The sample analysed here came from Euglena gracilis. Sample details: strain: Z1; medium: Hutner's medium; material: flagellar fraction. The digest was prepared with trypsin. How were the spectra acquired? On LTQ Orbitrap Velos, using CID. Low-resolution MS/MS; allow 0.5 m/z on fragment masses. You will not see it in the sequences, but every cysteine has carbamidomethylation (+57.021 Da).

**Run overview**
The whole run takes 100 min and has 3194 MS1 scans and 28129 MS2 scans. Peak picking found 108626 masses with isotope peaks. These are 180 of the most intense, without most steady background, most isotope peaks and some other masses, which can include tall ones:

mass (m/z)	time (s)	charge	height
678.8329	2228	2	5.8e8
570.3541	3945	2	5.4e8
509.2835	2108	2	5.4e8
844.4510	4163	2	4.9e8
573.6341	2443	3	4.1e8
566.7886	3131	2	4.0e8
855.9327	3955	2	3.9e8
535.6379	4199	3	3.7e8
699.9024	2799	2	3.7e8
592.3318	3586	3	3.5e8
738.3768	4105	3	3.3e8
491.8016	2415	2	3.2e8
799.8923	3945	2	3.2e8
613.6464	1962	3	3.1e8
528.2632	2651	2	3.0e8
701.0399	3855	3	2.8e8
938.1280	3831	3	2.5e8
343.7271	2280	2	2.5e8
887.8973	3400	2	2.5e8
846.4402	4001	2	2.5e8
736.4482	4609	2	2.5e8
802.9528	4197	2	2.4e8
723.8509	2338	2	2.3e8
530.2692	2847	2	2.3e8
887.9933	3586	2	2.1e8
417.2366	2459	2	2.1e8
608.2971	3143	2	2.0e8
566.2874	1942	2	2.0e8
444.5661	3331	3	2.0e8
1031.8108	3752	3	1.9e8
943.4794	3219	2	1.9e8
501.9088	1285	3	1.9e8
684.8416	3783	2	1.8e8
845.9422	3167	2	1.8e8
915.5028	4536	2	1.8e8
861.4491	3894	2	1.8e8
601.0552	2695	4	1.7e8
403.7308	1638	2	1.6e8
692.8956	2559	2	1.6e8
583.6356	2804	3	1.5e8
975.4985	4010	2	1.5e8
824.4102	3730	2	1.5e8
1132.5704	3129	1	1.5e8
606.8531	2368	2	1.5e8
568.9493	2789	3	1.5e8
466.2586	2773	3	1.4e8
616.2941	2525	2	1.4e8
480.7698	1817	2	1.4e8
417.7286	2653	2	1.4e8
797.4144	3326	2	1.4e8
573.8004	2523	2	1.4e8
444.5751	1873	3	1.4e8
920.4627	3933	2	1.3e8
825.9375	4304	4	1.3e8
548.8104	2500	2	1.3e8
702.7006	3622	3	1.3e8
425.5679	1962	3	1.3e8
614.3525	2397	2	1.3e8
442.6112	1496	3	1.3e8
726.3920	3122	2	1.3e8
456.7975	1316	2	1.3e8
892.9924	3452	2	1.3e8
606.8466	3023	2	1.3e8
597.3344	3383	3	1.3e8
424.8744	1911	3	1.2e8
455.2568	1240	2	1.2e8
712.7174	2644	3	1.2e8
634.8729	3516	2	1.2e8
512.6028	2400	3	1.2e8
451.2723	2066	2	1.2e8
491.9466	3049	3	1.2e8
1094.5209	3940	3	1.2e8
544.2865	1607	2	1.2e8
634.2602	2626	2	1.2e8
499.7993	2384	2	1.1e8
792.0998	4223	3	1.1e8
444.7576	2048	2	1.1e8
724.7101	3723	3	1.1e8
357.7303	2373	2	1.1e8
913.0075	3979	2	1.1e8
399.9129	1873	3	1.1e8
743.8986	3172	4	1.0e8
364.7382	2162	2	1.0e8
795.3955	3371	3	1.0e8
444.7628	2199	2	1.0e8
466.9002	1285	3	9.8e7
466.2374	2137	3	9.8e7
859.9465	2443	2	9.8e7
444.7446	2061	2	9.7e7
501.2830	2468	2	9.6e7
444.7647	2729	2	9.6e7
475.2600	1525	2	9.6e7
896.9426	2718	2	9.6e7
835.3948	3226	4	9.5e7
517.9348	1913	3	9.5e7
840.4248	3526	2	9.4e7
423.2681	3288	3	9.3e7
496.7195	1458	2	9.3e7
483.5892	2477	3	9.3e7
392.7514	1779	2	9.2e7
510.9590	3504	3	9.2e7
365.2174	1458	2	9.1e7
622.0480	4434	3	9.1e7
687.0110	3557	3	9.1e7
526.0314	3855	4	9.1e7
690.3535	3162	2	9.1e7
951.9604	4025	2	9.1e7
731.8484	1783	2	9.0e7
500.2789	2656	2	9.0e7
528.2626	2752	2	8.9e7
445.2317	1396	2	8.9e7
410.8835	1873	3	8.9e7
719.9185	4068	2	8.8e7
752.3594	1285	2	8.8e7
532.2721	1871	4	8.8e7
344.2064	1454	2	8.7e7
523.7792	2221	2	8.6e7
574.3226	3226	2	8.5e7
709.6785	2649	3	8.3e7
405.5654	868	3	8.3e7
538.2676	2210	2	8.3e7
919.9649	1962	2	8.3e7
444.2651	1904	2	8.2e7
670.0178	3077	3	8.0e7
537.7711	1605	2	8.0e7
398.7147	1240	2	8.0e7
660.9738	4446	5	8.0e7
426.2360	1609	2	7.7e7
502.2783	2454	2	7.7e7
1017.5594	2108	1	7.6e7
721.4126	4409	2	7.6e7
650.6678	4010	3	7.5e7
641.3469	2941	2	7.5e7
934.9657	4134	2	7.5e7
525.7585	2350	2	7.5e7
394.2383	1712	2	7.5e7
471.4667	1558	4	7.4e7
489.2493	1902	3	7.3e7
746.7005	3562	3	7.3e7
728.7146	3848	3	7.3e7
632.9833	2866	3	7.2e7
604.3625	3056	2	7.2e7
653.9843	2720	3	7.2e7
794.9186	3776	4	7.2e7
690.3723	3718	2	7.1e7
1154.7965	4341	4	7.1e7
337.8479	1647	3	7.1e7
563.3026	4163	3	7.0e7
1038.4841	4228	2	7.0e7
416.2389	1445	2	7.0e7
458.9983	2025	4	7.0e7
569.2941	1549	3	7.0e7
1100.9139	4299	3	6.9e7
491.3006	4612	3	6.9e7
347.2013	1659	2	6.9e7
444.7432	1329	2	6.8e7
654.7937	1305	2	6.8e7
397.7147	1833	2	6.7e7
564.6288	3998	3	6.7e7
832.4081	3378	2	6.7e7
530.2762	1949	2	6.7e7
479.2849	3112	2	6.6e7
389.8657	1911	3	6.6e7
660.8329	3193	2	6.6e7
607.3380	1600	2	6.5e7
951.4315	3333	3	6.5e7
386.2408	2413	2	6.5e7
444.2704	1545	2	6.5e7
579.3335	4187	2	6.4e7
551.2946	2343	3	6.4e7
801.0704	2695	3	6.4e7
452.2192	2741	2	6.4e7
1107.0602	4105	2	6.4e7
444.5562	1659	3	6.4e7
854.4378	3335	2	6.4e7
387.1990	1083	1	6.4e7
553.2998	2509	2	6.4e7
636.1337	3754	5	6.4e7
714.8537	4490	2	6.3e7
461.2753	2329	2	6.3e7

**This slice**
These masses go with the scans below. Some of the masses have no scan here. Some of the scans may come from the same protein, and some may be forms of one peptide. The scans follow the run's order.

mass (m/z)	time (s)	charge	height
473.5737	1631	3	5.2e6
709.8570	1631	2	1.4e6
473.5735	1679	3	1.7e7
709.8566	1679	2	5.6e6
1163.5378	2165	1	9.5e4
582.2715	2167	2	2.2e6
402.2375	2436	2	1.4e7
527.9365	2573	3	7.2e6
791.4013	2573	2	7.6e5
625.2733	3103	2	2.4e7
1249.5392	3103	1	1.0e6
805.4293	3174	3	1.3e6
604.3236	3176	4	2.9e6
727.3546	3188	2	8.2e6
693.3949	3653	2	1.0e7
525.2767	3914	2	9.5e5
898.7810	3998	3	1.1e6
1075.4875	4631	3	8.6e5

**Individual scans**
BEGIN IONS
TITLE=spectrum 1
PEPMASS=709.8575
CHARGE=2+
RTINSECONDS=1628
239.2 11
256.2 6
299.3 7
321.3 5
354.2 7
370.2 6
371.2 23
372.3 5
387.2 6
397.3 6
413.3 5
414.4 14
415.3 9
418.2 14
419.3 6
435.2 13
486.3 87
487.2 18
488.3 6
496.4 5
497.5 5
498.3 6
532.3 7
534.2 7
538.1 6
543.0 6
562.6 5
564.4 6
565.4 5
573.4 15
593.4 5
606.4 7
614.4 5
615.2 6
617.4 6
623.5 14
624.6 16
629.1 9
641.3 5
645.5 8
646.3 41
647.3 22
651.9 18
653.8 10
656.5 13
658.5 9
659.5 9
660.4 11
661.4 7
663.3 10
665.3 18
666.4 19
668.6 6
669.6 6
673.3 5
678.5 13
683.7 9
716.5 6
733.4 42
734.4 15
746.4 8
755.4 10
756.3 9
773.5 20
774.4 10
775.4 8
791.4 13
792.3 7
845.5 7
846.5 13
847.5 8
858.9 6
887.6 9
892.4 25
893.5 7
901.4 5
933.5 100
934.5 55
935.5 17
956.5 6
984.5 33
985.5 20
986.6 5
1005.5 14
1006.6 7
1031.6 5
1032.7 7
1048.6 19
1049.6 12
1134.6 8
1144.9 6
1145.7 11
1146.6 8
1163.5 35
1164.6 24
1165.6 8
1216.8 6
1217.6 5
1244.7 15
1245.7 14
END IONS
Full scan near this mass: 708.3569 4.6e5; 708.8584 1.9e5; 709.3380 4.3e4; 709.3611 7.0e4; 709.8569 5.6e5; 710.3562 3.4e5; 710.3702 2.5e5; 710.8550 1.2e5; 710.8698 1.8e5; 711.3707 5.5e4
Ranking:
* VRDDSISPNPYR (prob. 99%)
Ions assigned:
239.2	b2-NH3
256.2	b2
321.3	y2-NH3
354.2	b3-NH3
371.2	b3
372.3	b3 isotope
435.2	y3
486.3	b4
487.2	b4 isotope
532.3	y4-NH3
573.4	b5
646.3	y5
647.3	y5 isotope
660.4	y11++
716.5	y6-NH3
733.4	y6
734.4	y6 isotope
755.4	b7-H2O
773.5	b7
774.4	b7 isotope
846.5	y7
847.5	y7 isotope
933.5	y8
934.5	y8 isotope
956.5	a9
984.5	b9
985.5	b9 isotope
1031.6	y9-NH3
1048.6	y9
1049.6	y9 isotope
1163.5	y10
1164.6	y10 isotope
1244.7	b11
1245.7	b11 isotope

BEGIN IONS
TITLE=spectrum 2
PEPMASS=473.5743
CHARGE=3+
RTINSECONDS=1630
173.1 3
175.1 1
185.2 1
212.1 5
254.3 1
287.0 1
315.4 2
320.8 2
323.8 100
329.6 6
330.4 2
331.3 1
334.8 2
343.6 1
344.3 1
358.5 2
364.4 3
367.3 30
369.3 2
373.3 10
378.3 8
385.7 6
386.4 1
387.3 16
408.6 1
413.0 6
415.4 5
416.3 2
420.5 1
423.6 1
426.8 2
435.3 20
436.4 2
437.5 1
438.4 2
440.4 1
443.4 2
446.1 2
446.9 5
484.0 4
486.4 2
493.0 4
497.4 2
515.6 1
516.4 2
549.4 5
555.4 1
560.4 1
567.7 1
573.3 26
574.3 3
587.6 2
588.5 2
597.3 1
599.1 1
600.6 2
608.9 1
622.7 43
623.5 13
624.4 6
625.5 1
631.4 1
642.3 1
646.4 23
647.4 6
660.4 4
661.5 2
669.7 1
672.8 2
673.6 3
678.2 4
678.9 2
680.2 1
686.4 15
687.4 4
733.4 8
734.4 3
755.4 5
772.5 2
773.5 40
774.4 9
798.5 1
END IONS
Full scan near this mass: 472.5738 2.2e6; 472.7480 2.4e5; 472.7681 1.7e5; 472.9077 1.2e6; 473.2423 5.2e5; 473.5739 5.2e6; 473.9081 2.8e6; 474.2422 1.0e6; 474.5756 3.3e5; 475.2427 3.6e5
Same neutral mass as scan 1, at another charge and at about the same time. The peaks in common include that scan's b5, b7, y3, y5, y6 and y11++.
Ranking:
* VRDDSISPNPYR (prob. 99%)
Ions assigned:
323.8	y5++
367.3	y6++
378.3	b7-H2O++
387.3	b7++
435.3	y3
436.4	y3 isotope
493.0	b9++
549.4	y4
573.3	b5
574.3	b5 isotope
622.7	b11++
646.4	y5
647.4	y5 isotope
660.4	y11++
686.4	b6
687.4	b6 isotope
733.4	y6
734.4	y6 isotope
755.4	b7-H2O
773.5	b7
774.4	b7 isotope

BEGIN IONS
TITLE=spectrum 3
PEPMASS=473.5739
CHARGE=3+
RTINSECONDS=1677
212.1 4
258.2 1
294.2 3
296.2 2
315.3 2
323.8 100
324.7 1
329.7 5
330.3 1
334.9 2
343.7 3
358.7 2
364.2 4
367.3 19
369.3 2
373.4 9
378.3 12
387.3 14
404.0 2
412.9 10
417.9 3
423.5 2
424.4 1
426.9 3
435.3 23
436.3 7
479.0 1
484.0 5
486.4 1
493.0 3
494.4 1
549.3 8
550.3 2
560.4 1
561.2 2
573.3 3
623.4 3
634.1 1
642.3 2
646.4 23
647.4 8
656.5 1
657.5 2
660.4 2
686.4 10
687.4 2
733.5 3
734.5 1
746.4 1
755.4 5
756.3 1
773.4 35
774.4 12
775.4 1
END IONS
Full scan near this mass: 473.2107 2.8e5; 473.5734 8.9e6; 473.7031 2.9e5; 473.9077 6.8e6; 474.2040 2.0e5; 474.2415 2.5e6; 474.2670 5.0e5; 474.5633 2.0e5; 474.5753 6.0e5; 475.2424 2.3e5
The same neutral mass as scan 1, at another charge. Recurring here: scan 1's b5, b7, y3, y5 and y6.
Ranking:
* VRDDSISPNPYR (prob. 99%)
Ions assigned:
323.8	y5++
343.7	b6++
367.3	y6++
378.3	b7-H2O++
387.3	b7++
426.9	b8-H2O++
435.3	y3
436.3	y3 isotope
493.0	b9++
549.3	y4
550.3	y4 isotope
573.3	b5
646.4	y5
647.4	y5 isotope
686.4	b6
687.4	b6 isotope
733.5	y6
734.5	y6 isotope
755.4	b7-H2O
756.3	b7-H2O isotope
773.4	b7
774.4	b7 isotope

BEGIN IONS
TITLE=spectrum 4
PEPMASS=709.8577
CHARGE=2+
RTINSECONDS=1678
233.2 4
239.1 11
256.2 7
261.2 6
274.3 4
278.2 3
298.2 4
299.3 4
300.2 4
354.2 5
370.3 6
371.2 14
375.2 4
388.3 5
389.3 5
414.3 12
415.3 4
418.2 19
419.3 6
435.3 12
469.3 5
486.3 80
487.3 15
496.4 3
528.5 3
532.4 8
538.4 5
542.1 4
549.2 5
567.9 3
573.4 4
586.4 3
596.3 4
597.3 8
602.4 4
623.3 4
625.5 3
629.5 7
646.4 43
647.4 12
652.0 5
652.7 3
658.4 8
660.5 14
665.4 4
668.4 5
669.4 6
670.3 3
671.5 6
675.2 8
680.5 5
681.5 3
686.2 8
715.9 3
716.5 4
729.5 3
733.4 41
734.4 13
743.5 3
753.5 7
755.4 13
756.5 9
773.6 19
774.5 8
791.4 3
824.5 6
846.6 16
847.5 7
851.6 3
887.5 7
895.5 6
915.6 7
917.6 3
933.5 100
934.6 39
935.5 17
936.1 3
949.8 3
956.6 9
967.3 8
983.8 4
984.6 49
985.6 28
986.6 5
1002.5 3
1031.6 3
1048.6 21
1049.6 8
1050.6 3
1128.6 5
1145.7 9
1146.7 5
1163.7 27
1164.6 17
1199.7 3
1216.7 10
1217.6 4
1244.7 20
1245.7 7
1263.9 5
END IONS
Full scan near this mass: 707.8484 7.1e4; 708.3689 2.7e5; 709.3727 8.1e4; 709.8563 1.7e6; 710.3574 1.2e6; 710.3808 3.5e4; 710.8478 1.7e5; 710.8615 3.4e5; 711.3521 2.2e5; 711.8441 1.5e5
Same neutral mass as scan 2, in a different charge state. Shared peaks include scan 2's b5, b7, y3, y5, y6 and y11++.
Ranking:
* VRDDSISPNPYR (prob. 99%)
Ions assigned:
239.1	b2-NH3
256.2	b2
354.2	b3-NH3
371.2	b3
418.2	y3-NH3
419.3	y3-NH3 isotope
435.3	y3
469.3	b4-NH3
486.3	b4
487.3	b4 isotope
532.4	y4-NH3
573.4	b5
629.5	y5-NH3
646.4	y5
647.4	y5 isotope
658.4	a6
660.5	y11++
668.4	b6-H2O
669.4	b6-NH3
670.3	b6-NH3 isotope
733.4	y6
734.4	y6 isotope
755.4	b7-H2O
773.6	b7
774.5	b7 isotope
846.6	y7
847.5	y7 isotope
915.6	y8-H2O
933.5	y8
934.6	y8 isotope
984.6	b9
985.6	b9 isotope
1031.6	y9-NH3
1048.6	y9
1049.6	y9 isotope
1145.7	y10-H2O
1163.7	y10
1164.6	y10 isotope
1216.7	a11
1244.7	b11
1245.7	b11 isotope

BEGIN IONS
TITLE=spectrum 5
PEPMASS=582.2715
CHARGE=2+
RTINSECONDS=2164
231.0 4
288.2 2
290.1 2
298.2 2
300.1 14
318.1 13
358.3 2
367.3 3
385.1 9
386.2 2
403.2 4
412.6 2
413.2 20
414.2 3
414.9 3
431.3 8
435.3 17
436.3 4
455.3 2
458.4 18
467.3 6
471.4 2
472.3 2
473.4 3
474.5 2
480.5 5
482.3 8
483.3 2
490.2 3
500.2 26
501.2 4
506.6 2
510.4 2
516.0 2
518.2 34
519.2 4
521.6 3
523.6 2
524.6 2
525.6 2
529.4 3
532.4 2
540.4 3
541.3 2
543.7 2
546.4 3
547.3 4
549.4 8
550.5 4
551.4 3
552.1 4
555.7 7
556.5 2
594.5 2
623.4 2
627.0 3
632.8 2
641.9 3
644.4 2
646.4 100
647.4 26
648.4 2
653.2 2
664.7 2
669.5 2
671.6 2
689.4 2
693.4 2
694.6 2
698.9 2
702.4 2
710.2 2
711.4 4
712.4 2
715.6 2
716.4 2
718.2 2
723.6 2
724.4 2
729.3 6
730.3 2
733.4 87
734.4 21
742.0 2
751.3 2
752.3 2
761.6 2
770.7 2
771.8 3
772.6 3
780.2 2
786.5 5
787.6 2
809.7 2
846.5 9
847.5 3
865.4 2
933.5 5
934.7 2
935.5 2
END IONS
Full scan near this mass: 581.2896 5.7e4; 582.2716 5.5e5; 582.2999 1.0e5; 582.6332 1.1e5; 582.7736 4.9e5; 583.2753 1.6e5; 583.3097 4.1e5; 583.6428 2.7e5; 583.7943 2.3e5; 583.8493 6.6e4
Against scan 3, the neutral mass is about 255.17 Da lighter. Recurring here: that scan's y3, y4, y5 and y6. Shifted by that mass: scan 3's b5 to 318.1 (b3 here), b6 to 431.3 (b4 here), b7 to 518.2 (b5 here).
Ranking:
* DDSISPNPYR (prob. 99%)
Ions assigned:
231.0	b2
290.1	a3
300.1	b3-H2O
318.1	b3
403.2	a4
413.2	b4-H2O
414.2	b4-H2O isotope
431.3	b4
435.3	y3
436.3	y3 isotope
458.4	y8-H2O++
500.2	b5-H2O
501.2	b5-H2O isotope
518.2	b5
519.2	b5 isotope
549.4	y4
646.4	y5
647.4	y5 isotope
711.4	b7-H2O
729.3	b7
730.3	b7 isotope
733.4	y6
734.4	y6 isotope
846.5	y7
847.5	y7 isotope
933.5	y8
934.7	y8 isotope

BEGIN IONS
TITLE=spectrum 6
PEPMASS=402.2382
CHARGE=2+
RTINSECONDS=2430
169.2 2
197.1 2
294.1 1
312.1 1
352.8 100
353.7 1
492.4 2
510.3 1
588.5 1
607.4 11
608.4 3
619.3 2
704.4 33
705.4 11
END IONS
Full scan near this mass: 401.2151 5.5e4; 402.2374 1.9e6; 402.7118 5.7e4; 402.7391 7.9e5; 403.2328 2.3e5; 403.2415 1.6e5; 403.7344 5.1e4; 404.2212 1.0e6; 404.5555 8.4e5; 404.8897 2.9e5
Ranking:
* VPDVVFK (prob. 95%)
Ions assigned:
169.2	a2
197.1	b2
312.1	b3
352.8	y6++
510.3	b5
607.4	y5
608.4	y5 isotope
704.4	y6
705.4	y6 isotope

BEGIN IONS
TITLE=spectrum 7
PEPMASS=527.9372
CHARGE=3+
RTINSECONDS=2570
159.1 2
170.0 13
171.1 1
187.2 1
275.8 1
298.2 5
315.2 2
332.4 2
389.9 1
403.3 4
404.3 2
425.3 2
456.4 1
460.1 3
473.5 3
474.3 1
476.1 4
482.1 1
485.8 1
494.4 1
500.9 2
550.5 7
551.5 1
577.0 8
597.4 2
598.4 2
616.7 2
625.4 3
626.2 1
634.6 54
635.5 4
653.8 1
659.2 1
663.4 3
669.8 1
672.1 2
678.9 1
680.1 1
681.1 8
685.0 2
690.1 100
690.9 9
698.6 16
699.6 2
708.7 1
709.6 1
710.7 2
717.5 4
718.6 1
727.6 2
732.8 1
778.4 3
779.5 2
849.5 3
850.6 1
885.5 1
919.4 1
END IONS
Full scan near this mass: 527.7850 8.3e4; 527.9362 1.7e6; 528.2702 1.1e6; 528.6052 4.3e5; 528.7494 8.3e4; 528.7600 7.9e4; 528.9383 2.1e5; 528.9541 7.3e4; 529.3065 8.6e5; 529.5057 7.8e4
Ranking:
* WQDTTTADLFAGKK (prob. 99%)
Ions assigned:
298.2	b2-NH3
315.2	b2
403.3	y4
404.3	y4 isotope
476.1	y9++
550.5	y5
551.5	y5 isotope
577.0	y11++
625.4	y12-H2O++
634.6	y12++
663.4	y6
698.6	y13++
778.4	y7
849.5	y8
850.6	y8 isotope

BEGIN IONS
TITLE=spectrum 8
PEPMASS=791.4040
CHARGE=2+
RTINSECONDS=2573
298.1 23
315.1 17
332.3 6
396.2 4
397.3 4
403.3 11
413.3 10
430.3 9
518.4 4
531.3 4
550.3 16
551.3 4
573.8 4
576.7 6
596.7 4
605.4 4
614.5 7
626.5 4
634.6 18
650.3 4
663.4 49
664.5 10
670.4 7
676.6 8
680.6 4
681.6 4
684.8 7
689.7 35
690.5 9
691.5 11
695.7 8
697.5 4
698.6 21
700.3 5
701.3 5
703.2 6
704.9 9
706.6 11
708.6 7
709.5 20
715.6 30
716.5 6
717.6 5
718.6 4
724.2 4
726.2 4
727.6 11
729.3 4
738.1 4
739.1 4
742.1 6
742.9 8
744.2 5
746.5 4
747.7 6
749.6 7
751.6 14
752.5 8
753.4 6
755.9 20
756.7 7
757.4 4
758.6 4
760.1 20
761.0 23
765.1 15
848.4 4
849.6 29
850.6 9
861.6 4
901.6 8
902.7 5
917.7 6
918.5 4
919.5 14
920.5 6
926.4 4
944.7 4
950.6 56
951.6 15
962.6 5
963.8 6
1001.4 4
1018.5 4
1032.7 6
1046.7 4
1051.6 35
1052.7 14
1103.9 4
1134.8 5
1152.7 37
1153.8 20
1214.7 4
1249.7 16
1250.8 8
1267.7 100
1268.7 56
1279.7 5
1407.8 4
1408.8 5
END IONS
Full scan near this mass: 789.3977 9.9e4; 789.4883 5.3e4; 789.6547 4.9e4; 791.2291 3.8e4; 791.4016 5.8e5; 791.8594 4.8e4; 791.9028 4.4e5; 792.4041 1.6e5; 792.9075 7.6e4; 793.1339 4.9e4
Same neutral mass as scan 7, in a different charge state and at about the same time. Recurring here: scan 7's b2, y4, y5, y6, y8, y12++ and y13++.
Ranking:
* WQDTTTADLFAGKK (prob. 99%)
Ions assigned:
298.1	b2-NH3
315.1	b2
332.3	y3
403.3	y4
413.3	b3-NH3
430.3	b3
531.3	b4
550.3	y5
551.3	y5 isotope
634.6	y12++
663.4	y6
664.5	y6 isotope
698.6	y13++
849.6	y8
850.6	y8 isotope
919.5	b8
920.5	b8 isotope
950.6	y9
951.6	y9 isotope
1051.6	y10
1052.7	y10 isotope
1152.7	y11
1153.8	y11 isotope
1249.7	y12-H2O
1267.7	y12
1268.7	y12 isotope

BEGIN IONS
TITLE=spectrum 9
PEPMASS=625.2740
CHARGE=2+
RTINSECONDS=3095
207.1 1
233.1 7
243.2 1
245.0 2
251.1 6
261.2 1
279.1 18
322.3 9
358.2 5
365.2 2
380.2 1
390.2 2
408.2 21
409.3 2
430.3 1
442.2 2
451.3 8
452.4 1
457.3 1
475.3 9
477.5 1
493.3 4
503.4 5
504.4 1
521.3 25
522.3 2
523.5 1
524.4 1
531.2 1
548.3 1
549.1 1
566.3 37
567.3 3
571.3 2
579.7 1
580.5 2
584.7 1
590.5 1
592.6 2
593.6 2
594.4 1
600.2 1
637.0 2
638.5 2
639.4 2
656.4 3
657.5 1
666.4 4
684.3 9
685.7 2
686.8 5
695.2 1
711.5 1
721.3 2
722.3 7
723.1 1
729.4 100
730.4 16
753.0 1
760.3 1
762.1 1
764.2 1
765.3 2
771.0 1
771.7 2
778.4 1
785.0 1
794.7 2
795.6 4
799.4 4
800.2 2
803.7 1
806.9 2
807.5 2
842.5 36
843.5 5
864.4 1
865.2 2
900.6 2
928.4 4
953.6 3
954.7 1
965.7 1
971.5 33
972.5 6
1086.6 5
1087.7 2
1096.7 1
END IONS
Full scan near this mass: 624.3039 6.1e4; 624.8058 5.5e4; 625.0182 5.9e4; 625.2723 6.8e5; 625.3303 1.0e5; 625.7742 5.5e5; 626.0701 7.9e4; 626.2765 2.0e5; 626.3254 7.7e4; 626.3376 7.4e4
Ranking:
* YDELYDEFR (prob. 99%)
Ions assigned:
251.1	a2
279.1	b2
322.3	y2
408.2	b3
409.3	b3 isotope
451.3	y3
452.4	y3 isotope
493.3	a4
503.4	b4-H2O
504.4	b4-H2O isotope
521.3	b4
522.3	b4 isotope
566.3	y4
567.3	y4 isotope
656.4	a5
666.4	b5-H2O
684.3	b5
729.4	y5
730.4	y5 isotope
799.4	b6
800.2	b6 isotope
842.5	y6
843.5	y6 isotope
928.4	b7
953.6	y7-H2O
954.7	y7-H2O isotope
971.5	y7
972.5	y7 isotope
1086.6	y8
1087.7	y8 isotope

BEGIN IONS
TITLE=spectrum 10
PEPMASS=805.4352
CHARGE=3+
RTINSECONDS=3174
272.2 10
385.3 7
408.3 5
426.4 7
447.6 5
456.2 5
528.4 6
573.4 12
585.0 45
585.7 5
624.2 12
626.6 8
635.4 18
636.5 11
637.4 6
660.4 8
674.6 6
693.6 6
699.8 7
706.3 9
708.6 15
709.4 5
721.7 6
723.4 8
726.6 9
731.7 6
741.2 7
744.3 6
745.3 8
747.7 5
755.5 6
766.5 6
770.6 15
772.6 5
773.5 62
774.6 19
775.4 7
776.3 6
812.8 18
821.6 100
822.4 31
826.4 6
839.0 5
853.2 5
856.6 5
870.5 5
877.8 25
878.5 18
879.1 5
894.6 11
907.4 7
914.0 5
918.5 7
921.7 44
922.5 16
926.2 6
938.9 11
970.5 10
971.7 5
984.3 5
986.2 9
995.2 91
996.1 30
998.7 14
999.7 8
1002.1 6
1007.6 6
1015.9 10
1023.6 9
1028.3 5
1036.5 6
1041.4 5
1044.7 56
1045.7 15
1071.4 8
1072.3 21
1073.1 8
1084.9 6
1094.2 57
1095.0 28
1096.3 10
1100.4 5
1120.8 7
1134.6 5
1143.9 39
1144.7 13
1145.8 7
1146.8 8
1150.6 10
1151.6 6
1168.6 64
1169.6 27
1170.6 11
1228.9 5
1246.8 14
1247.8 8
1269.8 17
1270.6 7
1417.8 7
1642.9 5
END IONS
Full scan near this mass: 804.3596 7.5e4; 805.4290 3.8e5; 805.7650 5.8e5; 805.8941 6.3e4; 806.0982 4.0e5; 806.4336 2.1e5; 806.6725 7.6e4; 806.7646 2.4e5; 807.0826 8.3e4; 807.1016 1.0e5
Ranking:
* KVVVFSLPGAFTPTCSSNHLPR (prob. 90%)
Ions assigned:
272.2	y2
385.3	y3
408.3	b4-H2O
426.4	b4
573.4	b5 or b11++
585.0	y10++
624.2	b12++
635.4	y11++
660.4	b6
723.4	y6
755.5	b7-H2O
773.5	b7
774.6	b7 isotope
821.6	y15++
870.5	b8
877.8	y16++
921.7	y17++
970.5	y8
971.7	y8 isotope
986.2	y18-H2O++
995.2	y18++
998.7	b10
999.7	b10 isotope
1015.9	b19++
1044.7	y19++
1071.4	y9
1072.3	b20++
1094.2	y20++
1120.8	b21++
1143.9	y21++
1150.6	y10-H2O
1168.6	y10
1169.6	y10 isotope
1246.8	b12
1247.8	b12 isotope
1269.8	y11
1270.6	y11 isotope

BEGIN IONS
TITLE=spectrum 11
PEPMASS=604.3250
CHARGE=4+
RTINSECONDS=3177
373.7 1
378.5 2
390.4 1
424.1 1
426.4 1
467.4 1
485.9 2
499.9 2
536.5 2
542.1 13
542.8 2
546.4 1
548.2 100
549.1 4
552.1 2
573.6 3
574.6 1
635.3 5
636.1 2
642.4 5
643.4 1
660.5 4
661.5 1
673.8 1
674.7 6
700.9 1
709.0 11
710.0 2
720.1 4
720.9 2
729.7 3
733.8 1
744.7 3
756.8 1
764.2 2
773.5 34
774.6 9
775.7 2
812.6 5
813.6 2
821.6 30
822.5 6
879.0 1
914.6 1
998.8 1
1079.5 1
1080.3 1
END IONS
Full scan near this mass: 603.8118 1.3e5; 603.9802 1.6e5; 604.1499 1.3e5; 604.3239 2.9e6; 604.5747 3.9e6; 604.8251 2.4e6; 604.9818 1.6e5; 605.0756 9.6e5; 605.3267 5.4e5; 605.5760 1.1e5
Same neutral mass as scan 10, in a different charge state and at about the same time. Recurring here: that scan's b6, y11++ and y15++.
Ranking:
* KVVVFSLPGAFTPTCSSNHLPR (prob. 99%)
Ions assigned:
536.5	y9++
542.1	y15-H2O+++
548.2	y15+++
635.3	y11++
642.4	b6-H2O
643.4	b6-H2O isotope
660.5	b6
661.5	b6 isotope
709.0	y12++
729.7	y20+++
744.7	y13++
812.6	y15-H2O++
821.6	y15++

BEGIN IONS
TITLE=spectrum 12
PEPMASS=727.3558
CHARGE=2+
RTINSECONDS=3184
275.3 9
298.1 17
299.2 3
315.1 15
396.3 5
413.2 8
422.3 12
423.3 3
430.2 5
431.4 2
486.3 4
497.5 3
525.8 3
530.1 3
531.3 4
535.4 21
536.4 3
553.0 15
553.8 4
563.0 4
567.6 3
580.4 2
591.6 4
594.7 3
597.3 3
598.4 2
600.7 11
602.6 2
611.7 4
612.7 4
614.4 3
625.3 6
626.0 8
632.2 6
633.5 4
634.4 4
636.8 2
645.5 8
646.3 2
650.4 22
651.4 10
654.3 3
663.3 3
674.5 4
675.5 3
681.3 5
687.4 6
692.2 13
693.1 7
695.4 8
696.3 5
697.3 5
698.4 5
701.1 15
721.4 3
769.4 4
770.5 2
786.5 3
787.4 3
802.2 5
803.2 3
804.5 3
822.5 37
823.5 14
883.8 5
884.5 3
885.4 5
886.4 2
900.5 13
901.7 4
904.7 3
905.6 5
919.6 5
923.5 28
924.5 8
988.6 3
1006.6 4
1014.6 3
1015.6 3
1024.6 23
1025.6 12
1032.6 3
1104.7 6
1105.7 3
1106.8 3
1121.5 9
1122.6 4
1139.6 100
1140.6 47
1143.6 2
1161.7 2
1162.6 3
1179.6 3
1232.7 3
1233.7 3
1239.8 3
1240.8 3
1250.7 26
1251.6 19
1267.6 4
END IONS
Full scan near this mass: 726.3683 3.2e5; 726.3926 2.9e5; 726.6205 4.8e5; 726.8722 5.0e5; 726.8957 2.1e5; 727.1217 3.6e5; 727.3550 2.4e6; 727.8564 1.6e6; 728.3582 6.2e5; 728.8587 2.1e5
Relative to scan 7, the neutral mass is about 128.09 Da lighter. Recurring here: scan 7's b2. Shifted by that mass: scan 7's y4 to 275.3 (y3 here), y5 to 422.3 (y4 here), y6 to 535.4 (y5 here), y7 to 650.4 (y6 here), y8 to 721.4 (y7 here).
Ranking:
* WQDTTTADLFAGK (prob. 99%)
Ions assigned:
275.3	y3
298.1	b2-NH3
315.1	b2
413.2	b3-NH3
422.3	y4
423.3	y4 isotope
430.2	b3
531.3	b4
535.4	y5
536.4	y5 isotope
650.4	y6
651.4	y6 isotope
721.4	y7
786.5	b7-H2O
822.5	y8
823.5	y8 isotope
905.6	y9-H2O
923.5	y9
924.5	y9 isotope
1006.6	y10-H2O
1014.6	b9-H2O
1024.6	y10
1025.6	y10 isotope
1032.6	b9
1121.5	y11-H2O
1139.6	y11
1140.6	y11 isotope
1162.6	b10-NH3
1179.6	b10
1232.7	b11-H2O
1250.7	b11 or y12-NH3
1267.6	y12

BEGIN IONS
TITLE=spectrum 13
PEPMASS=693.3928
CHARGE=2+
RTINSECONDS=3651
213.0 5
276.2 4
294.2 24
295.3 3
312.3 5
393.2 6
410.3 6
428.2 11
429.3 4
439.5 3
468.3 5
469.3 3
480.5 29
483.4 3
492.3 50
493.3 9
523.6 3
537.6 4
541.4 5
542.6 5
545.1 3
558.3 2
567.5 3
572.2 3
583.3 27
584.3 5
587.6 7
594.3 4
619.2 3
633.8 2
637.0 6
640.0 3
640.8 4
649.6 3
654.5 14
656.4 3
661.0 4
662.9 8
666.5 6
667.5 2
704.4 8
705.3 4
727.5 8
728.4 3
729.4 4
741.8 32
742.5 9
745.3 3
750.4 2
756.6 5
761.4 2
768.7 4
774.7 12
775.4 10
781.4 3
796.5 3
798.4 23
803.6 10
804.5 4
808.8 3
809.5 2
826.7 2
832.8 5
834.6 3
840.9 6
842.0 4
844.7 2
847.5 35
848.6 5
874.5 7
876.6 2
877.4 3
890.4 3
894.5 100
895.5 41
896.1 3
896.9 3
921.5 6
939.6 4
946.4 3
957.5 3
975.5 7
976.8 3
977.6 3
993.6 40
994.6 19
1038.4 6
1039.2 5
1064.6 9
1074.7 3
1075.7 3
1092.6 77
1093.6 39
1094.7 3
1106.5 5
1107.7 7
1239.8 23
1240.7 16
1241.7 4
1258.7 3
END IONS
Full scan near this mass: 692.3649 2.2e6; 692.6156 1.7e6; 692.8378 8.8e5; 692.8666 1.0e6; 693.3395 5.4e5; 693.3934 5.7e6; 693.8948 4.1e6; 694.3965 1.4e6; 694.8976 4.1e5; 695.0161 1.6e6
Against scan 6, this peptide measures about 582.31 Da heavier. Shared peaks include that scan's y6. Shifted by that mass: scan 6's b3 to 894.5 (b8 here), b5 to 1092.6 (b10 here).
Ranking:
* [Acetyl]-AVVDRVPDVVFK (prob. 99%)
Ions assigned:
276.2	y2-H2O
294.2	y2 or b3-H2O
312.3	b3
480.5	y8++
492.3	y4
493.3	y4 isotope
583.3	b5
584.3	b5 isotope
654.5	a6
704.4	y6
705.3	y6 isotope
761.4	b7-H2O
803.6	y7
804.5	y7 isotope
877.4	b8-NH3
894.5	b8
895.5	b8 isotope
975.5	b9-H2O
993.6	b9
994.6	b9 isotope
1064.6	a10
1092.6	b10
1093.6	b10 isotope
1239.8	b11
1240.7	b11 isotope

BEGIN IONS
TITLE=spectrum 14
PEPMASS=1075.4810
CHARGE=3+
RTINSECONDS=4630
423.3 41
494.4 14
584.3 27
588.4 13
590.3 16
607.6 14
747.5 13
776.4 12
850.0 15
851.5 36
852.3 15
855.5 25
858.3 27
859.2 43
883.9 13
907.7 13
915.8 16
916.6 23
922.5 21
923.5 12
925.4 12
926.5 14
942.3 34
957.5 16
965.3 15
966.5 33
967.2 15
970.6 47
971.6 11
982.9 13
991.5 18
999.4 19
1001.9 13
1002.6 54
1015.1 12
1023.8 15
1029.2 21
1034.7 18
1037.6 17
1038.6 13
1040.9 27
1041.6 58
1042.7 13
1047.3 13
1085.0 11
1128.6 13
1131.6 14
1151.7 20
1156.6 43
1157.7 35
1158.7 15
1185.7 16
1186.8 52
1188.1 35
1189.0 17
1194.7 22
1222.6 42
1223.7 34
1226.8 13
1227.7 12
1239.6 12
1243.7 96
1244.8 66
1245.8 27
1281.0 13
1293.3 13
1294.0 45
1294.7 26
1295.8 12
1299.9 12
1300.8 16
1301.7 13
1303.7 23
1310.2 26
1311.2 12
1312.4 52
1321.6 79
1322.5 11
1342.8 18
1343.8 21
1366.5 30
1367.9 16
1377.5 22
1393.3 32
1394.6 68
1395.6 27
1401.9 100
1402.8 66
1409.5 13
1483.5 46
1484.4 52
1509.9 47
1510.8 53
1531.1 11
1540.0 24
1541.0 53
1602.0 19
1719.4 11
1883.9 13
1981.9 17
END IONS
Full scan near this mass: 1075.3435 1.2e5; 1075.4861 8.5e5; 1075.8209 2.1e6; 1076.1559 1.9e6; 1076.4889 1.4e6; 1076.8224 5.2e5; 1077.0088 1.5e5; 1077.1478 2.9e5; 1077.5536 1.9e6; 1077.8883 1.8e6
Ranking:
* FFCEPGLADNAATDPFEVSDADTM[Oxidation]LAYLK (prob. 90%)
Ions assigned:
423.3	y3
494.4	y4
584.3	b4
607.6	y5
851.5	b7
852.3	b7 isotope
855.5	y7
922.5	b8
923.5	b8 isotope
942.3	b17++
966.5	y17++
970.6	y8
971.6	y8 isotope
991.5	b18++
1001.9	y18++
1037.6	b9 or y19++
1041.6	y9
1042.7	y9 isotope
1151.7	b10
1156.6	y10
1157.7	y10 isotope
1185.7	b22++
1222.6	b11
1223.7	b11 isotope
1243.7	y11
1244.8	y11 isotope
1300.8	b24-H2O++
1321.6	y25++
1342.8	y12
1394.6	b13
1395.6	b13 isotope
1401.9	b26++
1483.5	b27++
1540.0	b28++
1981.9	b18

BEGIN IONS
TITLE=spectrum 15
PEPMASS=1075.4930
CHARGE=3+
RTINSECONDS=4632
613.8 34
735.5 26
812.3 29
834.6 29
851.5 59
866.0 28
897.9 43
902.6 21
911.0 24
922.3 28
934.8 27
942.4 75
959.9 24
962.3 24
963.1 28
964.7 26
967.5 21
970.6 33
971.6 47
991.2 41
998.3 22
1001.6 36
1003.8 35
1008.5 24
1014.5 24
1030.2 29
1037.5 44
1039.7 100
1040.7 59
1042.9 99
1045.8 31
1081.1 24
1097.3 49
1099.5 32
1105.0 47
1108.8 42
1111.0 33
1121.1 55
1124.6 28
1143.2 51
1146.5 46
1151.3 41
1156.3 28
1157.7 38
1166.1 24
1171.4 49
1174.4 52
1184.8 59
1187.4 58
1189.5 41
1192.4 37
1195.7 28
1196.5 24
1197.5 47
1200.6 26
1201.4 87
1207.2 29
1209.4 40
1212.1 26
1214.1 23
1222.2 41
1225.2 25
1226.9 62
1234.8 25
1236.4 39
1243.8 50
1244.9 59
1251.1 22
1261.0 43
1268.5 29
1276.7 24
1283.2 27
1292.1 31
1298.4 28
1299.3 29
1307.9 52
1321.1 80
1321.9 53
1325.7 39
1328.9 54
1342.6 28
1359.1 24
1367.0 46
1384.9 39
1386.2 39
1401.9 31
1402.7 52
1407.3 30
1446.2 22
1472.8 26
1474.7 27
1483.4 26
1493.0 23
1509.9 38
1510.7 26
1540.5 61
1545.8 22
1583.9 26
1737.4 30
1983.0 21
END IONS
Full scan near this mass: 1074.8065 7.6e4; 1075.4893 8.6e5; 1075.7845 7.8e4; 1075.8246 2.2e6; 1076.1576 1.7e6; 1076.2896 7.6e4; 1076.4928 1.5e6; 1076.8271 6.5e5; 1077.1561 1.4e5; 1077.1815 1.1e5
Same precursor as scan 14 and at about the same time. Shared peaks include scan 14's b17++, b26++, b27++, y8, y10, y11, y12 and y25++.
Ranking:
* FFCEPGLADNAATDPFEVSDADTM[Oxidation]LAYLK (prob. 90%)
Ions assigned:
851.5	b7
922.3	b8
942.4	b17++
970.6	y8
1037.5	b9 or y19++
1151.3	b10
1156.3	y10
1187.4	y22++
1236.4	b23++
1243.8	y11
1321.1	y25++
1342.6	y12
1401.9	b26++
1483.4	b27++

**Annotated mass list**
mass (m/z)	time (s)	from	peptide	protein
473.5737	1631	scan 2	VRDDSISPNPYR	prx4
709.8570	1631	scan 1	VRDDSISPNPYR	prx4
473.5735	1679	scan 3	VRDDSISPNPYR	prx4
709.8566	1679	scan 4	VRDDSISPNPYR	prx4
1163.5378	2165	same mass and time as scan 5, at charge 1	DDSISPNPYR	prx4
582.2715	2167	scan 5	DDSISPNPYR	prx4
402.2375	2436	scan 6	VPDVVFK	prx4
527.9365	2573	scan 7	WQDTTTADLFAGKK	prx4
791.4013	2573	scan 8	WQDTTTADLFAGKK	prx4
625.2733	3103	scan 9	YDELYDEFR	prx4
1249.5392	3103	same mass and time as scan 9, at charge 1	YDELYDEFR	prx4
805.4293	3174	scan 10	KVVVFSLPGAFTPTCSSNHLPR	prx4
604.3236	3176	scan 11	KVVVFSLPGAFTPTCSSNHLPR	prx4
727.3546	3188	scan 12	WQDTTTADLFAGK	prx4
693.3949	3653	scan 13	[Acetyl]-AVVDRVPDVVFK	prx4
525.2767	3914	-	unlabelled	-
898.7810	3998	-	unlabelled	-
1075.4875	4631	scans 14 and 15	FFCEPGLADNAATDPFEVSDADTM[Oxidation]LAYLK	prx4

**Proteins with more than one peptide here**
- Scans 1, 2, 3, 4, 5, 6, 7, 8, 9, 10, 11, 12, 13, 14 and 15: 9 peptides of Peroxiredoxin (prx4, W8VMP7, Euglena gracilis). These scans cover residues 2-13, 16-71 and 145-173 of its 188 residues.